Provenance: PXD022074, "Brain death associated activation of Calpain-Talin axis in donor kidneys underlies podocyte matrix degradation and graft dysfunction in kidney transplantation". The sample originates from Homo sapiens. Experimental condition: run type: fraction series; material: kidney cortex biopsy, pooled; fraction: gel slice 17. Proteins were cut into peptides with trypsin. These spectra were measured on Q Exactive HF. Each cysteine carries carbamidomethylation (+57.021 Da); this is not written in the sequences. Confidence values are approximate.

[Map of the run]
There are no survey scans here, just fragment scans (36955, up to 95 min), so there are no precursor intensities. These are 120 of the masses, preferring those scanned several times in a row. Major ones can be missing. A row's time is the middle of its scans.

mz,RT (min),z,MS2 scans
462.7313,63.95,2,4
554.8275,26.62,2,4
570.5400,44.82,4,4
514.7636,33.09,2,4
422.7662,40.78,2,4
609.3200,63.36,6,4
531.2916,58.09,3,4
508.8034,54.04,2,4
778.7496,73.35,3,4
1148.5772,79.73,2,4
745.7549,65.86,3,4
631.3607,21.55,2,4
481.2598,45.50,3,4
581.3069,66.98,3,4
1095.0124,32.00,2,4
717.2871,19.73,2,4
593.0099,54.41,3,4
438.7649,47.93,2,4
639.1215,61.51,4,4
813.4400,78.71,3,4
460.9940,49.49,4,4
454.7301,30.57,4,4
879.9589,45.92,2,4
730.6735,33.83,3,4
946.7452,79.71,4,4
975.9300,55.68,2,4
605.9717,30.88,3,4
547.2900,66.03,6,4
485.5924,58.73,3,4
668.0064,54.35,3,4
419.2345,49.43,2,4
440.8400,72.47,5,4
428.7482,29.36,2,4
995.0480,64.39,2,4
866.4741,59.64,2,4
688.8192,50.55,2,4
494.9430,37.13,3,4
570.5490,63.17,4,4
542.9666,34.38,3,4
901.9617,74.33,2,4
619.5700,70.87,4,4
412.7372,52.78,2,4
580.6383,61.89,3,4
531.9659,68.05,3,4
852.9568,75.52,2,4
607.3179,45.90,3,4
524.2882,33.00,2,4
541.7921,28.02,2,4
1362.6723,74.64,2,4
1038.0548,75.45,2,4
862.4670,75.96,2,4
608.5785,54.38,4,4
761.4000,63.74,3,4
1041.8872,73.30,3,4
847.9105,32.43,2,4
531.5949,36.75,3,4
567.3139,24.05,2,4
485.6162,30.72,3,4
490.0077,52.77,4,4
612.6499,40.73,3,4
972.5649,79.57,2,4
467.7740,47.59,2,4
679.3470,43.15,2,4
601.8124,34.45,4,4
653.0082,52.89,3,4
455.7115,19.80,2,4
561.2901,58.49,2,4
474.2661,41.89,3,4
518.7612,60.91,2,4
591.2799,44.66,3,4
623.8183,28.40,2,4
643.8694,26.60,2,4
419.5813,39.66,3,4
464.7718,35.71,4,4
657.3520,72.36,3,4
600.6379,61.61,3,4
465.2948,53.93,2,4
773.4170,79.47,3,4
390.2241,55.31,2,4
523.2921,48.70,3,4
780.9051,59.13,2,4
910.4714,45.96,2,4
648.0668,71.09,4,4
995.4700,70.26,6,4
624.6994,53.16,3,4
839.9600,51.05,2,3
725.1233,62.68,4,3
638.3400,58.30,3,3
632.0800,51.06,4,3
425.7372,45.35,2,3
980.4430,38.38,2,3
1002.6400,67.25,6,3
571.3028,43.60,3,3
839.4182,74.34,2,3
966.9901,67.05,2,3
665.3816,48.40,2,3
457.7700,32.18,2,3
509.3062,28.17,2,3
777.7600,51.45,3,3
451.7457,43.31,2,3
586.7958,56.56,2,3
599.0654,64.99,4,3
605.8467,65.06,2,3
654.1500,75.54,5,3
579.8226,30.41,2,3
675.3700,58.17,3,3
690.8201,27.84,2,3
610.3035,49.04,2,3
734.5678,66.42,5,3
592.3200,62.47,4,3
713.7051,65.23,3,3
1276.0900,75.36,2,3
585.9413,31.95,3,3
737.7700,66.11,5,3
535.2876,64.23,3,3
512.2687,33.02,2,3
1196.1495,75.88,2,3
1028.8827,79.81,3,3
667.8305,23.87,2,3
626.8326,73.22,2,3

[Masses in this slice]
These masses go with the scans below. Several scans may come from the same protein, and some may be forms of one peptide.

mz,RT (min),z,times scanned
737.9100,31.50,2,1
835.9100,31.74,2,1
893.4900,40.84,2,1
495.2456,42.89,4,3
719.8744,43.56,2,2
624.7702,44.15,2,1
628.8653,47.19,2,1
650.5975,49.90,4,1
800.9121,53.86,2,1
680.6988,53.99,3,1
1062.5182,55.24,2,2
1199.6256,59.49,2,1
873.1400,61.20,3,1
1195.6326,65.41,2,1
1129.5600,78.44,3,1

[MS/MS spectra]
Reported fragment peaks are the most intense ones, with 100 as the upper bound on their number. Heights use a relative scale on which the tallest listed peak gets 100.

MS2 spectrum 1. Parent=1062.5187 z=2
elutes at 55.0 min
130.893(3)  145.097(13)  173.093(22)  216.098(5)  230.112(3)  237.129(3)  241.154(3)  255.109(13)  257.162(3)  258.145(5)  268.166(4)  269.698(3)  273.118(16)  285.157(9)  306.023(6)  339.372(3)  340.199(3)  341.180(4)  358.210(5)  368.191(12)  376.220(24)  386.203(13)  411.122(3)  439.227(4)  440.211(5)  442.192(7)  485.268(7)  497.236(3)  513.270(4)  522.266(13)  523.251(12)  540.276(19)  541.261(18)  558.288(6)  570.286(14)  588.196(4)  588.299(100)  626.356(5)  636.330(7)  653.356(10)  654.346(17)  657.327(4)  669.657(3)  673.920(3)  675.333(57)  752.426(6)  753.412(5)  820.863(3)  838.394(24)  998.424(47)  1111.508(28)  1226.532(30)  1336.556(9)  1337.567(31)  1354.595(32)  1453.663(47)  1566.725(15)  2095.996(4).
Top candidate: TAIGNTLVQDICYSPDTQK
Confidence: 0.99
Marked peaks: a2 at 145.097 | b2 at 173.093 | int. NT at 216.098 | int. TQ at 230.112 | int. GNT-H2O at 255.109 | y2-H2O at 257.162 | y2-NH3 at 258.145 | b3-H2O at 268.166 | int. GNT at 273.118 | int. IGN at 285.157 | y3-H2O at 358.210 | y3 at 376.220 | int. IGNT at 386.203 | b5-H2O at 439.227 | b5-NH3 at 440.211 | int. PDTQ at 442.192 | b6-H2O at 540.276 | b6-NH3 at 541.261 | b6 at 558.288 | y5-H2O at 570.286 | y5 at 588.299 | b7-H2O at 653.356 | b7-NH3 at 654.346 | y6-H2O at 657.327 | y6 at 675.333 | b8-H2O at 752.426 | b8-NH3 at 753.412 | y7 at 838.394 | y8 at 998.424 | y9 at 1111.508 | y10 at 1226.532 | y11-NH3 at 1337.567 | y11 at 1354.595 | y12 at 1453.663

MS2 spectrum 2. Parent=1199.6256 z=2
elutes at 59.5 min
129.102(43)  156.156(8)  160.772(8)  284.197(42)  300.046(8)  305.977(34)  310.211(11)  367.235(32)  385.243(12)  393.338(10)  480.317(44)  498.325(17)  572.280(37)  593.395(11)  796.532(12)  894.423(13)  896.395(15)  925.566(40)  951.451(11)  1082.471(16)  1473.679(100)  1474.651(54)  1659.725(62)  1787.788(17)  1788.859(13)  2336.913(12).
Top candidate: GLILTLKGEPGGQTQAFDFYSR
Confidence: 0.80
Runners-up: GLITLLKGEPGGQTQAFDFYSR 0.10
The peaks leave doubt about the order of one residue pair.
Marked peaks for the first candidate: b3 at 284.197 | b5-H2O at 480.317 | b5 at 498.325 | y4 at 572.280 | b6-H2O at 593.395 | b8 at 796.532 | y16(2+) at 894.423 | b9 at 925.566 | y13 at 1473.679 | y15 at 1659.725

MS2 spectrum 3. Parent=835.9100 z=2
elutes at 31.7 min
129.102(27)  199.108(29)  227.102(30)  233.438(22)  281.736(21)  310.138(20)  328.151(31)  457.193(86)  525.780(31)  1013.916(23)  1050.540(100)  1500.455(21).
Top candidate: TPEEYPESAKVYEK at M+1
Confidence: 0.80
Marked peaks: y1-H2O at 129.102 | b2 at 199.108 | int. PE at 227.102 | b3-H2O at 310.138 | b3 at 328.151 | b4 at 457.193 | y9(2+) at 525.780 | y9 at 1050.540

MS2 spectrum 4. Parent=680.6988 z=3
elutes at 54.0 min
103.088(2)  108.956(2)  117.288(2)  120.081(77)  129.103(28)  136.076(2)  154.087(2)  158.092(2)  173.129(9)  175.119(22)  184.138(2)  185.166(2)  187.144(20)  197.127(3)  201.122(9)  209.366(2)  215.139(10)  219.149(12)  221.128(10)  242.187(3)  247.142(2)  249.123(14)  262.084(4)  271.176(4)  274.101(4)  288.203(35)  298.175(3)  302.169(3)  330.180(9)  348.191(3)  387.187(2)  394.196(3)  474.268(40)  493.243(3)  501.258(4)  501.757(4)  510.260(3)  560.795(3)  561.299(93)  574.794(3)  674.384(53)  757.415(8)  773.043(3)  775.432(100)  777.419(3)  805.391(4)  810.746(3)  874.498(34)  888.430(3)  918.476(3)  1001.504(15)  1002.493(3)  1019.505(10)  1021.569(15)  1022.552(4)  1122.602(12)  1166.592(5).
Top candidate: IKNM[Oxidation]NSTLTFVTLSGELR
Confidence: 0.98
Marked peaks: Imm-F at 120.081 | y1-NH3 at 158.092 | int. VT-CO at 173.129 | y1 at 175.119 | int. TL-CO at 187.144 | int. TL-H2O at 197.127 | int. VT at 201.122 | int. TL at 215.139 | int. TF-CO at 221.128 | b2 at 242.187 | int. TF at 249.123 | int. NM[Oxidation] at 262.084 | y2-NH3 at 271.176 | int. SGE at 274.101 | y2 at 288.203 | int. STL at 302.169 | int. TFV-H2O at 330.180 | int. TFV at 348.191 | int. LSGE at 387.187 | b7-H2O(2+) at 394.196 | y4 at 474.268 | b9-H2O(2+) at 501.258 | b9-H2O(2+) iso1 at 501.757 | b9(2+) at 510.260 | y5 at 561.299 | b10-H2O(2+) at 574.794 | y6 at 674.384 | y7-H2O at 757.415 | y7 at 775.432 | b7 at 805.391 | y8 at 874.498 | b8 at 918.476 | b9-H2O at 1001.504 | b9-NH3 at 1002.493 | y9 at 1021.569 | b10 at 1166.592

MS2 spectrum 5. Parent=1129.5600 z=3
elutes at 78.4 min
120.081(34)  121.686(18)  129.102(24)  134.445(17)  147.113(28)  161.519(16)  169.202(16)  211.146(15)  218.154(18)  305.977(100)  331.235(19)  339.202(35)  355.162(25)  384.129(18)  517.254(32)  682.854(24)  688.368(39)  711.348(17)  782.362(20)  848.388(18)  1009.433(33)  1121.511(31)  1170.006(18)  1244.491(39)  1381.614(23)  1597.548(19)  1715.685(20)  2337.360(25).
Top candidate: ALGHDSPLNQFLAGAAAGAIQCVICCPMELAK at M+3
Confidence: 0.90
Marked peaks: Imm-F at 120.081 | y1-H2O at 129.102 | y1 at 147.113 | y2 at 218.154 | y3 at 331.235 | b10(2+) at 517.254 | b13(2+) at 682.854 | y6 at 688.368 | b14(2+) at 711.348 | y7 at 848.388 | y9 at 1121.511

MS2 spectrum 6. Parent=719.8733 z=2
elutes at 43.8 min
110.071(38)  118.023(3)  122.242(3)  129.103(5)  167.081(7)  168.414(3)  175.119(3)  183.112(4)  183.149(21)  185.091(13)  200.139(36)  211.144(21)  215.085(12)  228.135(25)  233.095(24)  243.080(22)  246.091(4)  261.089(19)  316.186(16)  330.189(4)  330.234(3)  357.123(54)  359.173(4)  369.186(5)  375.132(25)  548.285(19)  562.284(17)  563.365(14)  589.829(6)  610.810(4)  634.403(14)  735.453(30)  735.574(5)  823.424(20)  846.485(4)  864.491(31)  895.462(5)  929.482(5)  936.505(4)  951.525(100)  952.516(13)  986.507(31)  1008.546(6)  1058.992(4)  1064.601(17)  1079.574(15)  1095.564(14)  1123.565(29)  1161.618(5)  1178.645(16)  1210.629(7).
Top candidate: EMNLSETAFIRK
Confidence: 0.99
Marked peaks: y1-H2O at 129.103 | int. NL-CO at 200.139 | int. NL at 228.135 | a2 at 233.095 | b2-H2O at 243.080 | int. MN at 246.091 | b2 at 261.089 | b3-H2O at 357.123 | int. MNL at 359.173 | b3 at 375.132 | y4 at 563.365 | y10(2+) at 589.829 | y5 at 634.403 | y6 at 735.453 | y7-H2O at 846.485 | y7 at 864.491 | y8 at 951.525 | y9 at 1064.601 | y10-NH3 at 1161.618 | y10 at 1178.645
Likely also present: RPDLYGNLGHPLS/2 at m/z 719.88, with y3 at 316.186 | b3 at 369.186 | b8 at 929.482 | b9 at 986.507 | b10 at 1123.565

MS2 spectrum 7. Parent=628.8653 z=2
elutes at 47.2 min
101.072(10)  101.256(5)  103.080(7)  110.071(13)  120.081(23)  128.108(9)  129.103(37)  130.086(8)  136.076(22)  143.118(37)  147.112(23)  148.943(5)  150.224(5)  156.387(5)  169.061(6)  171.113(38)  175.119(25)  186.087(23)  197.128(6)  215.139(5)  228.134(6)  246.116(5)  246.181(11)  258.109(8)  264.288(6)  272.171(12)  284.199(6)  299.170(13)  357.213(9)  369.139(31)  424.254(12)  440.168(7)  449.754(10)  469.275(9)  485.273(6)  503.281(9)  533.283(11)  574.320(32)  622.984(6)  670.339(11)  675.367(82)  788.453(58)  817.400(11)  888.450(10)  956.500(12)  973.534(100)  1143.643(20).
Top candidate: LGIGQLTAQEVK
Confidence: 0.99
Marked peaks: Imm-Q at 101.072 | y1-H2O at 129.103 | y1-NH3 at 130.086 | a2 at 143.118 | y1 at 147.112 | b2 at 171.113 | int. GQ at 186.087 | int. LT-H2O at 197.128 | int. LT at 215.139 | int. GIG at 228.134 | y2 at 246.181 | int. QE at 258.109 | b3 at 284.199 | int. IGQ at 299.170 | y3-H2O at 357.213 | y8-H2O(2+) at 449.754 | b5 at 469.275 | y4-H2O at 485.273 | y4 at 503.281 | y5 at 574.320 | y6 at 675.367 | y7 at 788.453 | y9-NH3 at 956.500 | y9 at 973.534 | y11 at 1143.643

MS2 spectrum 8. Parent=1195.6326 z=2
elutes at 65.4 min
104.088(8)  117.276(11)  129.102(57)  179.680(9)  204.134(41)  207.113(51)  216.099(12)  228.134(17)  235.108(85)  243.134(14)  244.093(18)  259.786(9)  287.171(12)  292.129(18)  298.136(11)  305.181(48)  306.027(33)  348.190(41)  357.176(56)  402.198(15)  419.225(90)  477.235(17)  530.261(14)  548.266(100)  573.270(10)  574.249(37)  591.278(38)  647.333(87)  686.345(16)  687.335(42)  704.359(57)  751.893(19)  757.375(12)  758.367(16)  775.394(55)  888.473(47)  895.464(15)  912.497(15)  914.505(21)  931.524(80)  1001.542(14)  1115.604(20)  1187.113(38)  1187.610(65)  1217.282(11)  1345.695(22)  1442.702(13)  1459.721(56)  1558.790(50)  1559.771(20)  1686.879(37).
Top candidate: SFLENLKVNTENLLQVENTGK
Confidence: 0.99
Marked peaks: y1-H2O at 129.102 | y2 at 204.134 | a2 at 207.113 | int. NT at 216.099 | int. NL at 228.134 | b2 at 235.108 | int. LE at 243.134 | int. EN at 244.093 | y3-H2O at 287.171 | y3 at 305.181 | b3 at 348.190 | int. LEN at 357.176 | y4-NH3 at 402.198 | y4 at 419.225 | b4 at 477.235 | y5-H2O at 530.261 | y5 at 548.266 | b5-H2O at 573.270 | b5-NH3 at 574.249 | b5 at 591.278 | y6 at 647.333 | b6-H2O at 686.345 | b6-NH3 at 687.335 | b6 at 704.359 | b13(2+) at 751.893 | y7-H2O at 757.375 | y7-NH3 at 758.367 | y7 at 775.394 | y8 at 888.473 | b8-NH3 at 914.505 | b8 at 931.524 | y10 at 1115.604 | p-NH3(2+) at 1187.113 | p-NH3(2+) iso1 at 1187.610 | y12 at 1345.695 | y13-NH3 at 1442.702 | y13 at 1459.721 | y14 at 1558.790 | y15 at 1686.879

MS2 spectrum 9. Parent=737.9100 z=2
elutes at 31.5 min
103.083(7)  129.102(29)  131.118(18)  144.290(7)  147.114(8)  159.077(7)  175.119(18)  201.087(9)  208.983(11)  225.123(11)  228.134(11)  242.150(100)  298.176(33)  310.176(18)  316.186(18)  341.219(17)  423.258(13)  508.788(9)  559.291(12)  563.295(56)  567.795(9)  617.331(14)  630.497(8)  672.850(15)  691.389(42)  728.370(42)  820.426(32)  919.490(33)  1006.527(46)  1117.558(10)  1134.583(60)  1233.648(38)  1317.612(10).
Top candidate: LQVQSVEKPQYR
Confidence: 0.90
Marked peaks: y1 at 175.119 | b2-NH3 at 225.123 | int. QV at 228.134 | b2 at 242.150 | b3 at 341.219 | y9-NH3(2+) at 559.291 | y4 at 563.295 | y9(2+) at 567.795 | y10(2+) at 617.331 | y11-NH3(2+) at 672.850 | y5 at 691.389 | y6 at 820.426 | y7 at 919.490 | y8 at 1006.527 | y9-NH3 at 1117.558 | y9 at 1134.583 | y10 at 1233.648

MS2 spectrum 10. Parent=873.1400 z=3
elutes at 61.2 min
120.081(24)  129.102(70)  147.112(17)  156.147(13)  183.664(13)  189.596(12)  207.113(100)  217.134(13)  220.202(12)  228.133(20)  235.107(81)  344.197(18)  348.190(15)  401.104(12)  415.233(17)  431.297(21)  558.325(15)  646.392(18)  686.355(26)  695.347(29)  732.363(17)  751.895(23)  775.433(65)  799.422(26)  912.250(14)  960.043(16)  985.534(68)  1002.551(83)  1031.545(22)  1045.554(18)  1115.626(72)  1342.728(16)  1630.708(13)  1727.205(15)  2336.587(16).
Against scan 8, this peptide measures about 227.15 Da heavier. Recurring here: scan 8's b2, b3 and b13(2+). Shifted by that mass: scan 8's y7 to 1002.551 (y9 here), y8 to 1115.626 (y10 here).
Top candidate: SFLENLKVNTENLLQVENTGKVK
Confidence: 0.90
Marked peaks: Imm-F at 120.081 | y1-H2O at 129.102 | y1 at 147.112 | a2 at 207.113 | int. NL at 228.133 | b2 at 235.107 | b3 at 348.190 | y4 at 431.297 | y10(2+) at 558.325 | y6 at 646.392 | b6-H2O at 686.355 | b12(2+) at 695.347 | b13(2+) at 751.895 | y7 at 775.433 | b14-H2O(2+) at 799.422 | y9-NH3 at 985.534 | y9 at 1002.551 | b9 at 1045.554 | y10 at 1115.626

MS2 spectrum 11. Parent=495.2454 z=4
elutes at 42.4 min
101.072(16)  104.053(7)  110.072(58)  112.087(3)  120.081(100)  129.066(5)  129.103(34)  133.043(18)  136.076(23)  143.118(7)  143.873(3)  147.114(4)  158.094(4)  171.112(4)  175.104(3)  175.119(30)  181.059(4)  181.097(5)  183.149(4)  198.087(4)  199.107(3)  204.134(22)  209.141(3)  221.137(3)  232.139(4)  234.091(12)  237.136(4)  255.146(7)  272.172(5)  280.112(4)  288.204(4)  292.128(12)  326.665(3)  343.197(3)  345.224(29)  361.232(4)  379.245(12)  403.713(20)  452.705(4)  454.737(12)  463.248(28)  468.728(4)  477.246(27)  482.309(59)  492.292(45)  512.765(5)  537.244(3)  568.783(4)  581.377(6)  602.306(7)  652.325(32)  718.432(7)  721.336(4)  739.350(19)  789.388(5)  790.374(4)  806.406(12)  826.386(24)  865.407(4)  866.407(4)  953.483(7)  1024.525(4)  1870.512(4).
Top candidate: KLHPTDNFAQSSCFGLR
Confidence: 0.99
Marked peaks: Imm-Q at 101.072 | Imm-H at 110.072 | Imm-R-NH3 at 112.087 | Imm-F at 120.081 | Imm-C(cam) at 133.043 | int. GL-CO at 143.118 | y1-NH3 at 158.094 | int. GL at 171.112 | y1 at 175.119 | int. PT-H2O at 181.097 | int. PT at 199.107 | y2 at 288.204 | y5(2+) at 326.665 | y3 at 345.224 | b3-H2O at 361.232 | b3 at 379.245 | b7(2+) at 403.713 | b8-NH3(2+) at 468.728 | b8(2+) at 477.246 | y4 at 492.292 | b9(2+) at 512.765 | y5 at 652.325 | y6 at 739.350 | b7-NH3 at 789.388 | y7 at 826.386 | b8 at 953.483 | b9 at 1024.525

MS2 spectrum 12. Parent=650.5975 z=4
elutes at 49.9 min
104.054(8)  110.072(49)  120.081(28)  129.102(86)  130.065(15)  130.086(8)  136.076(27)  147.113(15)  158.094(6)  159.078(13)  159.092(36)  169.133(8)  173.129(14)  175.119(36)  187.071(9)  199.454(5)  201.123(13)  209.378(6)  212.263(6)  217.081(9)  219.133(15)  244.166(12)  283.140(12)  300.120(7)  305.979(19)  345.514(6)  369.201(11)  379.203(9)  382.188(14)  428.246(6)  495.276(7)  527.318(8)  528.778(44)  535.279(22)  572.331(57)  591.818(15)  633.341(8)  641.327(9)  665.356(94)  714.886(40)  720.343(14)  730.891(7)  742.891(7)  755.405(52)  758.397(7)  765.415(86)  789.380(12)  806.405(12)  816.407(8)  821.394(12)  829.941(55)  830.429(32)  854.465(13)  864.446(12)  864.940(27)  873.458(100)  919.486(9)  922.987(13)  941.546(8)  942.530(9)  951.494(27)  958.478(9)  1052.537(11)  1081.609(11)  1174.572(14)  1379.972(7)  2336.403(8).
Top candidate: NGKPVTTGVSETVFLPREDHLFR
Confidence: 0.99
Marked peaks: Imm-H at 110.072 | Imm-F at 120.081 | y1-NH3 at 158.094 | int. TG at 159.078 | int. VT-CO at 173.129 | y1 at 175.119 | int. VT at 201.123 | int. SE at 217.081 | b3-NH3 at 283.140 | b8-H2O(2+) at 369.201 | b4-H2O at 379.203 | y8(2+) at 535.279 | y4 at 572.331 | y9(2+) at 591.818 | y10(2+) at 665.356 | y11(2+) at 714.886 | b8 at 755.405 | y12(2+) at 765.415 | y6 at 816.407 | y13(2+) at 829.941 | b9 at 854.465 | y14-H2O(2+) at 864.446 | y14-NH3(2+) at 864.940 | y14(2+) at 873.458 | y15(2+) at 922.987 | y16(2+) at 951.494 | y18(2+) at 1052.537

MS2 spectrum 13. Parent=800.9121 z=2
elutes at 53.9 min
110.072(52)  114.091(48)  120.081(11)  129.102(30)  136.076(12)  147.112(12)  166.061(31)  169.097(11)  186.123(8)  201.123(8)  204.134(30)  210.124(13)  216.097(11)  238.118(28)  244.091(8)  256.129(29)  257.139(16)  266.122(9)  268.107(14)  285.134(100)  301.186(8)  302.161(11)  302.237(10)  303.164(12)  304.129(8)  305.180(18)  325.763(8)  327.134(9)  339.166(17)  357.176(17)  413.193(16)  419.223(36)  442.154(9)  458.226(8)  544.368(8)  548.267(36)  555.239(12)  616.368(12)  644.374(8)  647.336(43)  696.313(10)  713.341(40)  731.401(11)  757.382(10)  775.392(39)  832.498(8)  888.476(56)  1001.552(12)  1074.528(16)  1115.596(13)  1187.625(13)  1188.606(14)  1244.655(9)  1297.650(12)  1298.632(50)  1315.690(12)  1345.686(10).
Against scan 8, this peptide measures about 789.44 Da lighter. Recurring here: that scan's y3, y4, y5, y6, y7, y8, y10 and y12.
Top candidate: [Acetyl]-VNTENLLQVENTGK
Confidence: 0.80
Marked peaks: a1 at 114.091 | y1-H2O at 129.102 | y1 at 147.112 | y2-H2O at 186.123 | y2 at 204.134 | int. NT at 216.097 | b2-H2O at 238.118 | int. EN at 244.091 | b2 at 256.129 | y3 at 305.180 | b3-H2O at 339.166 | b3 at 357.176 | y4 at 419.223 | int. TENL at 458.226 | y5 at 548.267 | y6 at 647.336 | b6-NH3 at 696.313 | b6 at 713.341 | y7-H2O at 757.382 | y7 at 775.392 | y8 at 888.476 | y9 at 1001.552 | y10 at 1115.596 | y11 at 1244.655 | y12 at 1345.686

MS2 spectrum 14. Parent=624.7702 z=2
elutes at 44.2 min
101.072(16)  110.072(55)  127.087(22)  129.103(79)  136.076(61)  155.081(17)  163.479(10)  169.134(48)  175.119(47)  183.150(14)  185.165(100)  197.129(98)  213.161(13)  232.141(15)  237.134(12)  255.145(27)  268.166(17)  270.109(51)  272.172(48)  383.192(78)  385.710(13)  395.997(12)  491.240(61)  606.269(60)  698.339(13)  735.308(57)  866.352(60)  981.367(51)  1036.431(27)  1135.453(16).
Top candidate: [Delta:H(2)C(2)]-LGADMEDVCGR
Confidence: 0.85
Marked peaks: a2 at 169.134 | y1 at 175.119 | b2 at 197.129 | y2 at 232.141 | b3 at 268.166 | b4 at 383.192 | y4 at 491.240 | y5 at 606.269 | y6 at 735.308 | y7 at 866.352 | y8 at 981.367

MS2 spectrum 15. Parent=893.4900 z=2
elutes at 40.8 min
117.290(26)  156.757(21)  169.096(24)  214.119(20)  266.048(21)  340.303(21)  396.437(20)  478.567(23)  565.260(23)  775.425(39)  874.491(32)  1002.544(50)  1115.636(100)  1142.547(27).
Relative to scan 10, this peptide measures about 831.43 Da lighter. Shared peaks include that scan's y7, y9 and y10. Moved by the same mass: scan 10's b9 to 214.119 (b2 here).
Top candidate: VNTENLLQVENTGKVK
Confidence: 0.90
Marked peaks: b2 at 214.119 | y7 at 775.425 | y8 at 874.491 | y9 at 1002.544 | y10 at 1115.636

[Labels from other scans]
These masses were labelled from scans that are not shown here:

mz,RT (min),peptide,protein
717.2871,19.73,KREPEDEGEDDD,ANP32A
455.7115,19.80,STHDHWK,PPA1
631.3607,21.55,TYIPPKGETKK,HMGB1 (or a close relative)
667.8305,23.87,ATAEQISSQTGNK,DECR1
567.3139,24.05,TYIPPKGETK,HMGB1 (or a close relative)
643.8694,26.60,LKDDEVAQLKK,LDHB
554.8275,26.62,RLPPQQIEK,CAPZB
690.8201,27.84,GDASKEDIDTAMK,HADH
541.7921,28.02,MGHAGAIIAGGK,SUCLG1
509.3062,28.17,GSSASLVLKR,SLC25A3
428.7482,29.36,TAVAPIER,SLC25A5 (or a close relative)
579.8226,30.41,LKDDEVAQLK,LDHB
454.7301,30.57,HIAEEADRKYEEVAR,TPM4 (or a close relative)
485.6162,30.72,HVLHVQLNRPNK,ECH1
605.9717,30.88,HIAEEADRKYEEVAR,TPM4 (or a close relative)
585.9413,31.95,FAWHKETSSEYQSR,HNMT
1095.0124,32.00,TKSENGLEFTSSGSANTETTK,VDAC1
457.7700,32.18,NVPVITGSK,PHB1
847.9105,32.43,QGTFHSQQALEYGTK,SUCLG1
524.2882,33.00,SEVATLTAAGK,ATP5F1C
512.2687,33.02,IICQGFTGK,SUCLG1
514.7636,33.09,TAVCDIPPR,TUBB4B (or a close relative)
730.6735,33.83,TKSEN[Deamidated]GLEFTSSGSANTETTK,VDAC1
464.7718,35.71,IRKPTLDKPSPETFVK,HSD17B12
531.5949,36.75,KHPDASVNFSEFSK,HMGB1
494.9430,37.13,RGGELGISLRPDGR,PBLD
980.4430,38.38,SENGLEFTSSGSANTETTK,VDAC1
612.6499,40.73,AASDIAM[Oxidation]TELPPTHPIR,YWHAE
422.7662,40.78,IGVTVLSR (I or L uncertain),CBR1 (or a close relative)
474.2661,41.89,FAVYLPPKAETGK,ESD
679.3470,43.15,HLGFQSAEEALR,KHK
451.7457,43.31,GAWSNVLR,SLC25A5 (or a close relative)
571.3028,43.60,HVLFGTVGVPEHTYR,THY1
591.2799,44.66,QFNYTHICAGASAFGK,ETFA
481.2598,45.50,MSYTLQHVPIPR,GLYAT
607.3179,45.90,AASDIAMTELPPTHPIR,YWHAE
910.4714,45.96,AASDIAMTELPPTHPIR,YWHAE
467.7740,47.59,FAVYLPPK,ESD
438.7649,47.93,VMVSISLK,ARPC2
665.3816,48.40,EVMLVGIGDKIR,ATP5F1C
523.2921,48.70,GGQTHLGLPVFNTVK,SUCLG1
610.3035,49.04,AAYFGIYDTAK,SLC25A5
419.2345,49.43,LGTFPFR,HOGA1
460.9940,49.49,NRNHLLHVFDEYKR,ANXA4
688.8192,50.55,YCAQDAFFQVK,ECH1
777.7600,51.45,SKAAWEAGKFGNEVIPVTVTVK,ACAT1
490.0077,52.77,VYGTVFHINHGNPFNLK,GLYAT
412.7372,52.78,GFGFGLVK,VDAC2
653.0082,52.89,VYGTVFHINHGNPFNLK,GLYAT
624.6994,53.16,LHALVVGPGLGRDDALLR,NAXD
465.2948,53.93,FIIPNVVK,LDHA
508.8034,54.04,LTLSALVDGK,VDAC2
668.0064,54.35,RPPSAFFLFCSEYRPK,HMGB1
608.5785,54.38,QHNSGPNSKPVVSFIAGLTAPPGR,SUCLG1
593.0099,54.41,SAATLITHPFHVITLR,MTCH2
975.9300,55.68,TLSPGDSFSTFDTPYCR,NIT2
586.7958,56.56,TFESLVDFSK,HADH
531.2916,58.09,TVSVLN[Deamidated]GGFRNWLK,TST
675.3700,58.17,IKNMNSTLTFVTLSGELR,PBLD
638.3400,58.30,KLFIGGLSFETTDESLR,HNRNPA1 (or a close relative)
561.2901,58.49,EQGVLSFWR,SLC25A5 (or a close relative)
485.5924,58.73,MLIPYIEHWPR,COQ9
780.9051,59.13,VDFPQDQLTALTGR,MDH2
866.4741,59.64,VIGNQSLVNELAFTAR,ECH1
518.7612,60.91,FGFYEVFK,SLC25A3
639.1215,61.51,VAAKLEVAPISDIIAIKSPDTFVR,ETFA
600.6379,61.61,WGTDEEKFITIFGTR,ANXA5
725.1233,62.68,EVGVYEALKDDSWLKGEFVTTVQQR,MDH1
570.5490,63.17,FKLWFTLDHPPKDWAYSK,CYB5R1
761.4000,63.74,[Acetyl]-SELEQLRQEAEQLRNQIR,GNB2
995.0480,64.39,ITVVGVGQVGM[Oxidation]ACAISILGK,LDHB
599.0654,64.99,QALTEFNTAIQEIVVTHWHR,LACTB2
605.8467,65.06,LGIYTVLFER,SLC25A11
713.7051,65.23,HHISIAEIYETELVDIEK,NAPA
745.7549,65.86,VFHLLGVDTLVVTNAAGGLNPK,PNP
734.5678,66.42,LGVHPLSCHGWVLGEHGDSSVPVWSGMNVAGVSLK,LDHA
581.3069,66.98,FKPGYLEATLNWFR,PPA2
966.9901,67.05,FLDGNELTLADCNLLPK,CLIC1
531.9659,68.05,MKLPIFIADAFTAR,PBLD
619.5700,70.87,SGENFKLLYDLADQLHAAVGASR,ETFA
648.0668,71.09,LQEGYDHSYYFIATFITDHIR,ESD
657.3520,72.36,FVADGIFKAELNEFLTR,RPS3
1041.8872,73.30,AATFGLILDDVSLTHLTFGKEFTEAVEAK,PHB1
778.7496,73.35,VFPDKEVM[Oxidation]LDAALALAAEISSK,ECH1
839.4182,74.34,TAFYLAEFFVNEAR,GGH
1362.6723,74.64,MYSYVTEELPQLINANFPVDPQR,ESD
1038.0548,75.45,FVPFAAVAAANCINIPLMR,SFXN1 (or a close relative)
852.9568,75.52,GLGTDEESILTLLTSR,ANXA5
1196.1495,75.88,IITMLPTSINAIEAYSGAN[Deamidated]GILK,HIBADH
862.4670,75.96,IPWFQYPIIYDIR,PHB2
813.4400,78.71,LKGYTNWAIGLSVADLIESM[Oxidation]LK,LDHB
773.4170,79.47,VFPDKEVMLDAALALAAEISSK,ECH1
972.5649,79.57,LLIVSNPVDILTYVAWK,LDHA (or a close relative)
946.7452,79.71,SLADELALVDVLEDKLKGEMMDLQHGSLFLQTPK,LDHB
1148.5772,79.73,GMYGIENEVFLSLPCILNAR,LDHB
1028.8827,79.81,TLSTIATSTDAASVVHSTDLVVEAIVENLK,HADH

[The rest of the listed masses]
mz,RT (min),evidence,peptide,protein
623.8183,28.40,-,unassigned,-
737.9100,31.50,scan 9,LQVQSVEKPQYR,SLC25A29
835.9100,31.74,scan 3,TPEEYPESAKVYEK at M+1 (uncertain),"DDAH1, if the peptide is right"
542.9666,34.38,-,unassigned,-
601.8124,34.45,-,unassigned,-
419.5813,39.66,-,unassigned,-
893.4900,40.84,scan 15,VNTENLLQVENTGKVK,PBLD
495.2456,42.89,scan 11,KLHPTDNFAQSSCFGLR,PBLD
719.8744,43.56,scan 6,EMNLSETAFIRK,PBLD
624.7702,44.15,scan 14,[Delta:H(2)C(2)]-LGADMEDVCGR,APOE
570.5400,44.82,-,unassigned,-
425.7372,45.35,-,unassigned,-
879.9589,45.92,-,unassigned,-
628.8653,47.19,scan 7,LGIGQLTAQEVK,LETMD1
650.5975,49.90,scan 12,NGKPVTTGVSETVFLPREDHLFR,HLA-DRA
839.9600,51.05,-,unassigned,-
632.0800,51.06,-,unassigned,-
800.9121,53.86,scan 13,[Acetyl]-VNTENLLQVENTGK (uncertain),"PBLD, if the peptide is right"
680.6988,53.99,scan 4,IKNM[Oxidation]NSTLTFVTLSGELR,PBLD
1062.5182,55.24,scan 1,TAIGNTLVQDICYSPDTQK,PBLD
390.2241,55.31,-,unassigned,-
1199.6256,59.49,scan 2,GLILTLKGEPGGQTQAFDFYSR (uncertain),"PBLD, if the peptide is right"
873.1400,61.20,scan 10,SFLENLKVNTENLLQVENTGKVK,PBLD
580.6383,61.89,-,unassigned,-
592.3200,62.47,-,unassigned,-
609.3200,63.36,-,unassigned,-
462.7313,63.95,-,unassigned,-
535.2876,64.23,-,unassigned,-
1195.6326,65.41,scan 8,SFLENLKVNTENLLQVENTGK,PBLD
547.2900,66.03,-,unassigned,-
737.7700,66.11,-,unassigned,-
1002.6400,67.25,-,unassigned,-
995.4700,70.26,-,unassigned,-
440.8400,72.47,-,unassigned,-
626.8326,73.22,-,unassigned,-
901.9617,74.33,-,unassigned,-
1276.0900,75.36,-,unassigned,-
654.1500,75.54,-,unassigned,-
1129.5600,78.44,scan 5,ALGHDSPLNQFLAGAAAGAIQCVICCPMELAK at M+3,SLC25A29

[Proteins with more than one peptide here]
- Scans 1, 4, 6, 8, 10, 11 and 15: 7 peptides of Phenazine biosynthesis-like domain-containing protein (PBLD, P30039). These scans cover residues 41-68, 94-111, 142-160 and 172-194 of its 288 residues. Scans 2 and 13 may belong here too.
- Scans 5 and 9: 2 peptides of Mitochondrial basic amino acids transporter (SLC25A29, Q8N8R3). These scans cover residues 29-40 and 86-117 of its 303 residues.